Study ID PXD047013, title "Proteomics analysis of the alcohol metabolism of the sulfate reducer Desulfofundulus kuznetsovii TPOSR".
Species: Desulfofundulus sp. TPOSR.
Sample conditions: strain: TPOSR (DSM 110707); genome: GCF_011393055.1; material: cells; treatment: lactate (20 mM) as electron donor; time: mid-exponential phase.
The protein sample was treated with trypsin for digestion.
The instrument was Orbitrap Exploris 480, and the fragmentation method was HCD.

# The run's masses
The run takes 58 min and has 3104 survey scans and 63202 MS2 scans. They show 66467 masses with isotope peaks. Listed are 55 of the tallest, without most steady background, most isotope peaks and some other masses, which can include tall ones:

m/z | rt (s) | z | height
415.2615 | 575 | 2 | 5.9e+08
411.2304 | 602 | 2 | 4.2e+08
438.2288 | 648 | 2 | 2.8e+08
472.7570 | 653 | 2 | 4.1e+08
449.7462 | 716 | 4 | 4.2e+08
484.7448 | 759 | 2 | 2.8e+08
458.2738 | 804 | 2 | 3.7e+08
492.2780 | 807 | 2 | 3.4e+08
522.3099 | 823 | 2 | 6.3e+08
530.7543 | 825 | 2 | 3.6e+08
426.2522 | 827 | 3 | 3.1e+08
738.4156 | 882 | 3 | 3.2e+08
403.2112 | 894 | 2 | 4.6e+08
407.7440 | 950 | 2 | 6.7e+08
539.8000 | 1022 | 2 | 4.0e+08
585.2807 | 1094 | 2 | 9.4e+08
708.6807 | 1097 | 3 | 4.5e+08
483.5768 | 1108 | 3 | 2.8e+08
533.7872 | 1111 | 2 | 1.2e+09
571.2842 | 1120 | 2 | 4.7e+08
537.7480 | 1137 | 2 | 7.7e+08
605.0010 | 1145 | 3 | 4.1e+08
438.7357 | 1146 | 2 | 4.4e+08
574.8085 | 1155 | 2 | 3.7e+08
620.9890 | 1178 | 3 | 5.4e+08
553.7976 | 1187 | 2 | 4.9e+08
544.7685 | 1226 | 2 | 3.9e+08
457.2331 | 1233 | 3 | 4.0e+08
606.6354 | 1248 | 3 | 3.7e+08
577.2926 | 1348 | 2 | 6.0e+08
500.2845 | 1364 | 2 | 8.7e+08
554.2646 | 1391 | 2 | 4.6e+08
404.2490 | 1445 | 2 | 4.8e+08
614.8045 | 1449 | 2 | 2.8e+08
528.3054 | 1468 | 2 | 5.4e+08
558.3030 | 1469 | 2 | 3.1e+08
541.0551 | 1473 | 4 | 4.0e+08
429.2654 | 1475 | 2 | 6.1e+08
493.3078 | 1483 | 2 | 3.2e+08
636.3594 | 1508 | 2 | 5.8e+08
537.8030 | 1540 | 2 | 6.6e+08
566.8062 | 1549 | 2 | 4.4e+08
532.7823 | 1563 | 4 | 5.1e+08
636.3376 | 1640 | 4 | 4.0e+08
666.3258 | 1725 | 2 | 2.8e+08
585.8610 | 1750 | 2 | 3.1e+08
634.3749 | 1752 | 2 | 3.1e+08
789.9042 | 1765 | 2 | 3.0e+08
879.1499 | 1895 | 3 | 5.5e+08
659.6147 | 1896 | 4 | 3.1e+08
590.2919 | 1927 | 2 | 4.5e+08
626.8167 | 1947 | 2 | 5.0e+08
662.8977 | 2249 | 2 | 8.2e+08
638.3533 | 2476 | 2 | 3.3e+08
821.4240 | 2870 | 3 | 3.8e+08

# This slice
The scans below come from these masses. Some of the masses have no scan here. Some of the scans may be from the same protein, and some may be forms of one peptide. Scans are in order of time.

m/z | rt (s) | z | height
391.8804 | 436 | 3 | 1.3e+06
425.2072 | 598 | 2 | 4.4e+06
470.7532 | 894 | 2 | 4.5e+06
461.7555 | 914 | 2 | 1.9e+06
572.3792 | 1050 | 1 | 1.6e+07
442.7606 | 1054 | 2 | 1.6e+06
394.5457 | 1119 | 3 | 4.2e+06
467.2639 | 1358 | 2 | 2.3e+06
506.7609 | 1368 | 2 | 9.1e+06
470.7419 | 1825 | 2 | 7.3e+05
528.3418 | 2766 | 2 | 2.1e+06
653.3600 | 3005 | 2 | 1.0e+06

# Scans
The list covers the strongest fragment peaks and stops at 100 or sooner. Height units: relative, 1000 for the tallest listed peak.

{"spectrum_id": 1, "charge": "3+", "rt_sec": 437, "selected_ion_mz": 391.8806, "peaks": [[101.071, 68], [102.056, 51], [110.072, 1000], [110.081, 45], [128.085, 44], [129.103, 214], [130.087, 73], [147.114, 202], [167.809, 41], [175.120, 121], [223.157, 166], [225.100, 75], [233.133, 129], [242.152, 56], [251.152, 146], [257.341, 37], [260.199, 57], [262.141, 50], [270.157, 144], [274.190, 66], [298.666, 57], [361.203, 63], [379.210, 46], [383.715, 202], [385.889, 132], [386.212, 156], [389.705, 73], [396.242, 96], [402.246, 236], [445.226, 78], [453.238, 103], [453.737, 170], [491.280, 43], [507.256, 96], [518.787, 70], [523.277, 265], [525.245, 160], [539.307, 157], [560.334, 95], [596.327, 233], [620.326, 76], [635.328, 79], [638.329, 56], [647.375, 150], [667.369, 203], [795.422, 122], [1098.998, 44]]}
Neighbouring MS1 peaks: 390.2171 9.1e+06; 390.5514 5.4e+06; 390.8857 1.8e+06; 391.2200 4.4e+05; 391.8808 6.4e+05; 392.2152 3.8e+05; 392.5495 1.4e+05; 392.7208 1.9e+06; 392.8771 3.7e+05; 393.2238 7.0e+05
Peptide candidates:
* HLQQAGHQVR [high, 99%]
Source protein: Cobalt-precorrin 5A acetaldehyde-lyase (SAMN02745219_00951, A0A1M6DK56, Desulfofundulus thermosubterraneus)
Peak annotations:
imm Q	101.07
imm H	110.07
y(1)+	175.12
a(2)+	223.16
int LQ	242.15
b(2)+	251.15
y(4)++	270.16
y(2)+	274.19
y(5)++	298.67
b(3)-H2O+	361.20
b(3)+	379.21
y(7)-NH3++	389.71
y(3)+	402.25
y(8)-NH3++	453.74
y(9)++	518.79
y(4)+	539.31
y(5)+	596.33
b(6)+	635.33
y(6)+	667.37
y(7)+	795.42

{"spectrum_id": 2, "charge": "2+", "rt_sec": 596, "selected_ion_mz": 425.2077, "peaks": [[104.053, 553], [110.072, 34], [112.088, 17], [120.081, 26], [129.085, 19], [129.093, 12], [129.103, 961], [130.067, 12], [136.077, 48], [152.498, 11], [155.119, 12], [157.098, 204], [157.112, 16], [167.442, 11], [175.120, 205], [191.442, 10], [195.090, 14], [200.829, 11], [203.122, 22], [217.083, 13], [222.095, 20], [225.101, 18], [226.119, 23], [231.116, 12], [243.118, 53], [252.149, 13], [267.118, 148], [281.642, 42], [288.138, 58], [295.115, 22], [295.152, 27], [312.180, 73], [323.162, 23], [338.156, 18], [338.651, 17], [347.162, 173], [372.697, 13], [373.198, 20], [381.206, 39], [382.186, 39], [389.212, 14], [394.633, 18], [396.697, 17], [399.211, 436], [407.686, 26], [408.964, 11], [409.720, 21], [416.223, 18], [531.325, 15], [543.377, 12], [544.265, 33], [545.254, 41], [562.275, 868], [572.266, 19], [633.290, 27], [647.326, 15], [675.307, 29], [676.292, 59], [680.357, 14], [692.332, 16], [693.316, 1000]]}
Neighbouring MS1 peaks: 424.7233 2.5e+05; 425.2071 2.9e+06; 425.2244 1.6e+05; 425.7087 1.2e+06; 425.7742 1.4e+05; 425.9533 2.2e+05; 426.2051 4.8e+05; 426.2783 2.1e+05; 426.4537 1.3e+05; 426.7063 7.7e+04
Peptide candidates:
* GVMYSHR [high, 99%]
Source protein: Long-chain-fatty-acid--CoA ligase (GFC01_02135, A0A6N7IP42, Desulfofundulus thermobenzoicus)
Peak annotations:
imm M	104.05
imm H	110.07
imm R-NH3	112.09
a(2)+	129.10
imm Y	136.08
b(2)+	157.10
y(1)+	175.12
int VM-CO	203.12
int SH	225.10
int VM	231.12
int MY-CO	267.12
y(4)++	281.64
b(3)+	288.14
int MY	295.12
y(2)-NH3+	295.15
y(2)+	312.18
y(5)-NH3++	338.65
y(5)++	347.16
y(3)-NH3+	382.19
y(6)++	396.70
y(3)+	399.21
y(4)-H2O+	544.27
y(4)-NH3+	545.25
y(4)+	562.28
y(5)-H2O+	675.31
y(5)-NH3+	676.29
y(5)+	693.32

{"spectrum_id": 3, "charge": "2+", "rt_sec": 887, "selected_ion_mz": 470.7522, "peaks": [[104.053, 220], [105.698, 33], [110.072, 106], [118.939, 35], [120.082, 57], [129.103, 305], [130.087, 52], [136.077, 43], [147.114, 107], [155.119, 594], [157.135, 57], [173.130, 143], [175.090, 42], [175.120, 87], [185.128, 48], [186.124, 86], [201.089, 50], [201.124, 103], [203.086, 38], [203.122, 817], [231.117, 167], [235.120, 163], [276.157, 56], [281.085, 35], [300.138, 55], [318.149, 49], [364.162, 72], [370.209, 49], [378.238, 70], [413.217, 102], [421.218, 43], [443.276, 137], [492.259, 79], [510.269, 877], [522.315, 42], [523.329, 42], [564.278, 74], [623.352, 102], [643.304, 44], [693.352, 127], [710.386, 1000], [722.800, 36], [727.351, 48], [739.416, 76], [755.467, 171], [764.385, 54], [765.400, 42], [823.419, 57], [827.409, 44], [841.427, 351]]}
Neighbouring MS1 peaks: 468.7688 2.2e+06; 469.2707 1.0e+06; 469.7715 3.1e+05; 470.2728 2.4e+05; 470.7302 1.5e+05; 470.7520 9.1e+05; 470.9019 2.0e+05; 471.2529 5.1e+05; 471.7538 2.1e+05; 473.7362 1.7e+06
Peptide candidates:
* VMSLPHEK [high, 99%]
Source protein: Cobalt-precorrin 5A acetaldehyde-lyase (SAMN02745219_00951, A0A1M6DK56, Desulfofundulus thermosubterraneus)
Peak annotations:
imm M	104.05
imm H	110.07
y(1)-H2O+	129.10
y(1)-NH3+	130.09
y(1)+	147.11
int SL-CO	173.13
int SL	201.12
a(2)+	203.12
b(2)+	231.12
int PH	235.12
y(2)+	276.16
b(3)-H2O+	300.14
b(3)+	318.15
int PHE	364.16
y(3)+	413.22
y(7)++	421.22
y(4)-H2O+	492.26
y(4)+	510.27
y(5)+	623.35
y(6)+	710.39
y(7)-H2O+	823.42
y(7)+	841.43

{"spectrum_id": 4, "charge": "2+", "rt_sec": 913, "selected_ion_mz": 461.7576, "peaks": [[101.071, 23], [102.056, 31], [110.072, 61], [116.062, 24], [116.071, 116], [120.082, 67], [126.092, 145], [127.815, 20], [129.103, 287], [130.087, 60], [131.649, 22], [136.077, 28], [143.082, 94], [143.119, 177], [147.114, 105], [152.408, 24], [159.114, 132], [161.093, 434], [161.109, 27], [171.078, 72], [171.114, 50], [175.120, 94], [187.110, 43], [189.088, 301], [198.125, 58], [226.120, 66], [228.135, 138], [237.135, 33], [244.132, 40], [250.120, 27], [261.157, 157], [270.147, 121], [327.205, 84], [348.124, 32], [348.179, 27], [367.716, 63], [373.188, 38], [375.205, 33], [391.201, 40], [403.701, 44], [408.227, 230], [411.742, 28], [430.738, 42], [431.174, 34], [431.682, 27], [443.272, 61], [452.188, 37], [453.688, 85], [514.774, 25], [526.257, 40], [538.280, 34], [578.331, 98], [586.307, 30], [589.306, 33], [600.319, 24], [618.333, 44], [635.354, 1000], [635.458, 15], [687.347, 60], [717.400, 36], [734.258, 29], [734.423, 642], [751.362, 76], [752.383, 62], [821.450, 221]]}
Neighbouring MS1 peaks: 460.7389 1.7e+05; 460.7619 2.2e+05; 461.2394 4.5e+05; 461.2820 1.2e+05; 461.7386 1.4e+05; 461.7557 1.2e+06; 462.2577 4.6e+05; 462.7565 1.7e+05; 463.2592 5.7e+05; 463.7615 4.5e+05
Peptide candidates:
* TSVGK(ac)FNK [high, 99%]
Source protein: Long-chain-fatty-acid--CoA ligase (GFC01_02135, A0A6N7IP42, Desulfofundulus thermobenzoicus)
Peak annotations:
imm F	120.08
imm K(ac)-NH3	126.09
y(1)-H2O+	129.10
y(1)-NH3+	130.09
imm K(ac)	143.12
y(1)+	147.11
int SV-CO	159.11
a(2)+	161.09
b(2)-H2O+	171.08
int SV	187.11
b(2)+	189.09
int GK(ac)	228.14
y(2)-NH3+	244.13
y(2)+	261.16
b(3)-H2O+	270.15
int VGK(ac)	327.21
y(6)++	367.72
int GK(ac)F	375.21
y(3)-NH3+	391.20
y(3)+	408.23
y(4)+	578.33
y(5)-NH3+	618.33
y(5)+	635.35
y(6)-NH3+	717.40
y(6)+	734.42
y(7)+	821.45

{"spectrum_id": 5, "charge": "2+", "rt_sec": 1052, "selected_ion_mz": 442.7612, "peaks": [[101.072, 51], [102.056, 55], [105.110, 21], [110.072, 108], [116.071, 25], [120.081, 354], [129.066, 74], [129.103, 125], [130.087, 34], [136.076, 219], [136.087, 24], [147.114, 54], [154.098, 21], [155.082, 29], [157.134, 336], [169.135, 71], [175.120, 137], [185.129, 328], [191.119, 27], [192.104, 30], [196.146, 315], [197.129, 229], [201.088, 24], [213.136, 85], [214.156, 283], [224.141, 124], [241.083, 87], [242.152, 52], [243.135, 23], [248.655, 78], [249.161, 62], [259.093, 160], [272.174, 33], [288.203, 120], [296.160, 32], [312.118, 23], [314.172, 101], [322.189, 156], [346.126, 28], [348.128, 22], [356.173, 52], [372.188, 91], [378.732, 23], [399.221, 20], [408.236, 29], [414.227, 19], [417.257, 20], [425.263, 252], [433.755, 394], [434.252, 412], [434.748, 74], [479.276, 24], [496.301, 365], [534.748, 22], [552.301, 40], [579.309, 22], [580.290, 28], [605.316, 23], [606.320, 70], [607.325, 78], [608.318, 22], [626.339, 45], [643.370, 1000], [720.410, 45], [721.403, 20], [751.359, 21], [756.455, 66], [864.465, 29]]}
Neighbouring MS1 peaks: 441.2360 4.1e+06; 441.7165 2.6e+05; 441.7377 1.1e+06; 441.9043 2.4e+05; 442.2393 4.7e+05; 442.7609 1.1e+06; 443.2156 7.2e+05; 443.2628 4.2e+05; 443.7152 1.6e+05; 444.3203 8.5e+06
Peptide candidates:
* QIFAHIR [high, 99%]
Source protein: Cell division protein FtsA (ftsA, A0A1M6CEA1, Desulfofundulus thermosubterraneus)
Peak annotations:
a(1)+	101.07
imm H	110.07
imm F	120.08
y(1)+	175.12
a(2)+	214.16
b(2)-H2O+	224.14
b(2)+	242.15
y(4)++	248.66
y(2)+	288.20
y(5)++	322.19
int FAH	356.17
y(6)++	378.73
y(3)-NH3+	408.24
y(3)+	425.26
precursor-H2O++	433.76
precursor-NH3++	434.25
y(4)-NH3+	479.28
y(4)+	496.30
b(5)-H2O+	579.31
b(5)-NH3+	580.29
y(5)-NH3+	626.34
y(5)+	643.37
y(6)+	756.46

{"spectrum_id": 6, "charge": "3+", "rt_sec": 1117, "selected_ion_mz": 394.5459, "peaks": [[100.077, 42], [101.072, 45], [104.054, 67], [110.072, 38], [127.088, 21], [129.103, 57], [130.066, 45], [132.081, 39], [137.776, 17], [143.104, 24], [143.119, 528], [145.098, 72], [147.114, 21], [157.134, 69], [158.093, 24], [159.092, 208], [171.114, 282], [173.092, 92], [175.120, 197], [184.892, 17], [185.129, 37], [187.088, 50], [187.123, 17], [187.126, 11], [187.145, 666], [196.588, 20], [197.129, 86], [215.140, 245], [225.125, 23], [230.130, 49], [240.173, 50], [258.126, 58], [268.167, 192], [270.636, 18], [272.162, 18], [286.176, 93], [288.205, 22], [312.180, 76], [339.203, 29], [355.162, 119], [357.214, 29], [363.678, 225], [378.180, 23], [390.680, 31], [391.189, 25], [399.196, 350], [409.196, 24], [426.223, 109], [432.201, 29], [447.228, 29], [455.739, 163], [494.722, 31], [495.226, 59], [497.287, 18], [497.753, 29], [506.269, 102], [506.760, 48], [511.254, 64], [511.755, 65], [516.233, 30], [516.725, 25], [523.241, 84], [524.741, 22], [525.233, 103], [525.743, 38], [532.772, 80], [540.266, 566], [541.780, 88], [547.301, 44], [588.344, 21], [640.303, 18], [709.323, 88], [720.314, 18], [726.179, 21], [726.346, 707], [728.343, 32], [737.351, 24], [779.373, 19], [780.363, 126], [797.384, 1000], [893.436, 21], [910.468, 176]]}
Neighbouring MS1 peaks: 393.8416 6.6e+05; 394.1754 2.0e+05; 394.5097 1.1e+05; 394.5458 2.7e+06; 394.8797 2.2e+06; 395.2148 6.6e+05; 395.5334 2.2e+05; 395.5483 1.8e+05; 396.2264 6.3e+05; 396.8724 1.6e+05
Peptide candidates:
* VATLAWNNHR [high, 99%]
Source protein: Long-chain-fatty-acid--CoA ligase (GFC01_02135, A0A6N7IP42, Desulfofundulus thermobenzoicus)
Peak annotations:
imm H	110.07
a(2)+	143.12
int AT-CO	145.10
int LA-CO	157.13
y(1)-NH3+	158.09
imm W	159.09
b(2)+	171.11
int AT	173.09
y(1)+	175.12
int LA	185.13
int TL-CO	187.15
int TL-H2O	197.13
int TL	215.14
int AW-CO	230.13
int AW	258.13
int ATL-H2O	268.17
y(4)++	270.64
b(3)+	272.16
int ATL	286.18
y(2)+	312.18
y(5)-NH3++	355.16
int ATLA	357.21
y(5)++	363.68
y(6)-NH3++	390.68
y(6)++	399.20
y(3)-NH3+	409.20
y(3)+	426.22
y(7)-NH3++	447.23
y(7)++	455.74
y(8)-NH3++	497.75
y(4)-NH3+	523.24
y(9)-H2O++	532.77
y(4)+	540.27
y(9)++	541.78
y(5)-NH3+	709.32
y(5)+	726.35
y(6)-NH3+	780.36
y(6)+	797.38
y(7)-NH3+	893.44
y(7)+	910.47

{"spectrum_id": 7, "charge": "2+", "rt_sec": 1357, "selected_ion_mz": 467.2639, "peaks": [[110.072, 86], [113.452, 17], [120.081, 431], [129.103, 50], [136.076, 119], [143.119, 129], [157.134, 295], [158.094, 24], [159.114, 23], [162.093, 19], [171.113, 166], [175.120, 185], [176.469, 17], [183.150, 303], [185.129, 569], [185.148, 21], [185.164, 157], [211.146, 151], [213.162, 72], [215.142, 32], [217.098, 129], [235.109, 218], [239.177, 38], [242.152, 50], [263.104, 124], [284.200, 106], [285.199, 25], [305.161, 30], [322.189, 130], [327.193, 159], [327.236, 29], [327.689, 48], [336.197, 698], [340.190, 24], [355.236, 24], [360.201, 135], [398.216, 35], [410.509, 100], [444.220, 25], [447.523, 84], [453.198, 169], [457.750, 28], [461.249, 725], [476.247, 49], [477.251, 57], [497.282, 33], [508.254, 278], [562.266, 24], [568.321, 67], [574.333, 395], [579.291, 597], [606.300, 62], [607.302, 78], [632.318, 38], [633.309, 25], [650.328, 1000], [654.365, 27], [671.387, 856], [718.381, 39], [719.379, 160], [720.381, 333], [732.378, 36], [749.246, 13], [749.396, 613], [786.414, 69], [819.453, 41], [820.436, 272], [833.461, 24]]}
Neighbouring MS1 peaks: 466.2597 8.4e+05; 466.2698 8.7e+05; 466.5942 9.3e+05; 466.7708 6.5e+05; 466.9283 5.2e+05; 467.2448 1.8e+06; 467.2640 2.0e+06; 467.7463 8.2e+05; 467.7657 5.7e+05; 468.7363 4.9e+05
Peptide candidates:
* LAVAAGEFR [high, 99%]
Source protein: Cell division protein FtsA (ftsA, A0A1M6CEA1, Desulfofundulus thermosubterraneus)
Peak annotations:
imm F	120.08
int AV-CO	143.12
a(2)+	157.13
y(1)-NH3+	158.09
int AV	171.11
y(1)+	175.12
b(2)+	185.13
int AVA	242.15
b(3)+	284.20
y(2)-NH3+	305.16
y(2)+	322.19
b(4)+	355.24
y(4)+	508.25
y(5)-NH3+	562.27
y(5)+	579.29
y(6)-H2O+	632.32
y(6)+	650.33
y(7)-NH3+	732.38
y(7)+	749.40
y(8)+	820.44
Another precursor seems to contribute: FDPLTGQR (2+, m/z 467.24): b(2)+ 263.10, y(3)+ 360.20, y(4)+ 461.25, y(5)+ 574.33, y(6)+ 671.39, y(7)+ 786.41

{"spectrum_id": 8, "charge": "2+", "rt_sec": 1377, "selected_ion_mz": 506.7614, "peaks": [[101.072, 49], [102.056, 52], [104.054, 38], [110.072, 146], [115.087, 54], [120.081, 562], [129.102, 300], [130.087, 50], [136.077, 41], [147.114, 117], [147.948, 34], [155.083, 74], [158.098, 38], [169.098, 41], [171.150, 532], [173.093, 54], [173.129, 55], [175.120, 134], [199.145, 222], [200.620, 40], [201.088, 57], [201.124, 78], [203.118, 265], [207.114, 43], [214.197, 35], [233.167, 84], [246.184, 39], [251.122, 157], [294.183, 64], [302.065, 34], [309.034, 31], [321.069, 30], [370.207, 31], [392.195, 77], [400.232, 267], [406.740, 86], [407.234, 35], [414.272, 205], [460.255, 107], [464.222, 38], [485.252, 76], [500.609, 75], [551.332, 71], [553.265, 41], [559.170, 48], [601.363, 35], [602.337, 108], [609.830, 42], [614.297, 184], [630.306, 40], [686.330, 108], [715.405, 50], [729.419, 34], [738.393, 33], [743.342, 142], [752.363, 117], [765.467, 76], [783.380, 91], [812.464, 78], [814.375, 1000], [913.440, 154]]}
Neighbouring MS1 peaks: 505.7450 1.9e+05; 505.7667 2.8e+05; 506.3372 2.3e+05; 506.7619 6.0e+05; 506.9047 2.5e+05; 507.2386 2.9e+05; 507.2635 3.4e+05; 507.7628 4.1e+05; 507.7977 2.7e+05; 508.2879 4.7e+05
Peptide candidates:
* VVAEEFYR [high, 99%]
Source protein: Cobalt-precorrin 5A acetaldehyde-lyase (SAMN02745219_00951, A0A1M6DK56, Desulfofundulus thermosubterraneus)
Peak annotations:
imm E	102.06
imm F	120.08
imm Y	136.08
a(2)+	171.15
int AE-CO	173.09
y(1)+	175.12
b(2)+	199.15
int AE	201.09
y(3)+	485.25
y(4)+	614.30
y(5)+	743.34
y(6)+	814.38
y(7)+	913.44

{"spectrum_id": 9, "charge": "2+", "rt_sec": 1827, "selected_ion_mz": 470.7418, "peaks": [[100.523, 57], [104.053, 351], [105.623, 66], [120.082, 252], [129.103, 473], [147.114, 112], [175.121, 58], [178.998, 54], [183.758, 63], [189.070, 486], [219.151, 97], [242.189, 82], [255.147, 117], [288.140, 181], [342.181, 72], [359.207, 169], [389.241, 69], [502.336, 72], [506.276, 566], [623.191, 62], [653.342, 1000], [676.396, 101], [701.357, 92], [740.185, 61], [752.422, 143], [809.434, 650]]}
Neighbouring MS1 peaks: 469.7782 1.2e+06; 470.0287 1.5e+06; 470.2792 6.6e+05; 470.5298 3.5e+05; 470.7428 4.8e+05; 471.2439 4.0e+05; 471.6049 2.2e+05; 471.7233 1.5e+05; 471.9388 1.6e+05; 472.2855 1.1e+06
Peptide candidates:
* MGVFFSPR [high, 99%]
Source protein: Copper amine oxidase N-terminal domain-containing protein (SAMN02745219_01476, A0A1M6FI47, Desulfofundulus thermosubterraneus)
Peak annotations:
imm M	104.05
imm F	120.08
y(1)+	175.12
b(2)+	189.07
y(2)-NH3+	255.15
b(3)+	288.14
y(3)-NH3+	342.18
y(3)+	359.21
y(4)+	506.28
y(5)+	653.34
y(6)+	752.42
y(7)+	809.43

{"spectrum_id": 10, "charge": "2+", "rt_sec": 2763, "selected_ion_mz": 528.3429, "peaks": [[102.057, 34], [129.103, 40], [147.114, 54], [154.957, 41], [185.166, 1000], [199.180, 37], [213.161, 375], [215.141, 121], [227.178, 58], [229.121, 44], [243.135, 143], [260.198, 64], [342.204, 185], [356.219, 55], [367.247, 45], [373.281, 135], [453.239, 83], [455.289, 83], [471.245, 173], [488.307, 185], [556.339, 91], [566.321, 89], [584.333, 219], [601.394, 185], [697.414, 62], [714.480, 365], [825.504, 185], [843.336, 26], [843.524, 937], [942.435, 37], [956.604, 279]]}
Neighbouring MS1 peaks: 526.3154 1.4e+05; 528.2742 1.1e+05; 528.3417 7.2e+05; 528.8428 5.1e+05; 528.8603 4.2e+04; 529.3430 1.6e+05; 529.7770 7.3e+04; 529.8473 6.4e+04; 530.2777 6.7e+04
Peptide candidates:
* VLEILDLIK [high, 99%]
Source protein: Cell division protein FtsA (ftsA, A0A1M6CEA1, Desulfofundulus thermosubterraneus)
Peak annotations:
imm E	102.06
y(1)-H2O+	129.10
y(1)+	147.11
a(2)+	185.17
int IL-CO	199.18
b(2)+	213.16
int LE-CO	215.14
int IL	227.18
int LD	229.12
int LE	243.14
y(2)+	260.20
b(3)+	342.20
int LEI	356.22
y(3)+	373.28
b(4)+	455.29
int EILD	471.25
y(4)+	488.31
y(5)+	601.39
y(6)+	714.48
y(7)-H2O+	825.50
y(7)+	843.52
y(8)+	956.60

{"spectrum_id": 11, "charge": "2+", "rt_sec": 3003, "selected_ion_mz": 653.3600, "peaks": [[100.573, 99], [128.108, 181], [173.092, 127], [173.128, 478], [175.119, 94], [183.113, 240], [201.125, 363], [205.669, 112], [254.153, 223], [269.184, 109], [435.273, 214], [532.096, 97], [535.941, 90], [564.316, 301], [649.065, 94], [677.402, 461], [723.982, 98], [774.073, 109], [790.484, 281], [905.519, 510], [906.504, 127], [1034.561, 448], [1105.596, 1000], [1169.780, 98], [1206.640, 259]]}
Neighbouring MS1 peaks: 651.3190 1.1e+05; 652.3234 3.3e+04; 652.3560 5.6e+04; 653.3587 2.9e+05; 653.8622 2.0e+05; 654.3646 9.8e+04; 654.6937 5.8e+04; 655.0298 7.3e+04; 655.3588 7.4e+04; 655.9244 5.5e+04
Peptide candidates:
* VTAEDILQ(deam)FLR [high, 99%]
Source protein: Long-chain-fatty-acid--CoA ligase (GFC01_02135, A0A6N7IP42, Desulfofundulus thermobenzoicus)
Peak annotations:
int TA	173.09
a(2)+	173.13
y(1)+	175.12
b(2)-H2O+	183.11
b(2)+	201.13
b(3)-H2O+	254.15
y(3)+	435.27
y(4)+	564.32
y(5)+	677.40
y(6)+	790.48
y(7)+	905.52
y(8)+	1034.56
y(9)+	1105.60
y(10)+	1206.64

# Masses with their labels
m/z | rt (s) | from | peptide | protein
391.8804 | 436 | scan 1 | HLQQAGHQVR | Cobalt-precorrin 5A acetaldehyde-lyase (A0A1M6DK56)
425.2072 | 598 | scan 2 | GVMYSHR | Long-chain-fatty-acid--CoA ligase (A0A6N7IP42)
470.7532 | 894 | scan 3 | VMSLPHEK | Cobalt-precorrin 5A acetaldehyde-lyase (A0A1M6DK56)
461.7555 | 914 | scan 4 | TSVGK(ac)FNK | Long-chain-fatty-acid--CoA ligase (A0A6N7IP42)
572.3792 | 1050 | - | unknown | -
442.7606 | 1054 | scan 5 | QIFAHIR | ftsA
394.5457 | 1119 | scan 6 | VATLAWNNHR | Long-chain-fatty-acid--CoA ligase (A0A6N7IP42)
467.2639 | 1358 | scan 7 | LAVAAGEFR | ftsA
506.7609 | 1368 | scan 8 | VVAEEFYR | Cobalt-precorrin 5A acetaldehyde-lyase (A0A1M6DK56)
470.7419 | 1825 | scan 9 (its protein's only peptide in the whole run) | MGVFFSPR | Copper amine oxidase N-terminal domain-containing protein (A0A1M6FI47) (rests on one peptide)
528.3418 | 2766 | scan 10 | VLEILDLIK | ftsA
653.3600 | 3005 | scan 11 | VTAEDILQ(deam)FLR | Long-chain-fatty-acid--CoA ligase (A0A6N7IP42)

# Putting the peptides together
- Scans 1, 3 and 8: 3 peptides of Cobalt-precorrin 5A acetaldehyde-lyase (SAMN02745219_00951, A0A1M6DK56, Desulfofundulus thermosubterraneus). These scans cover residues 22-31, 52-59 and 209-216 of its 360 residues.
- Scans 2, 4, 6 and 11: 4 peptides of Long-chain-fatty-acid--CoA ligase (GFC01_02135, A0A6N7IP42, Desulfofundulus thermobenzoicus). These scans cover residues 62-71, 190-196, 488-498 and 519-526 of its 539 residues.
- Scans 5, 7 and 10: 3 peptides of Cell division protein FtsA (ftsA, A0A1M6CEA1, Desulfofundulus thermosubterraneus). These scans cover residues 293-301, 372-380 and 388-394 of its 405 residues.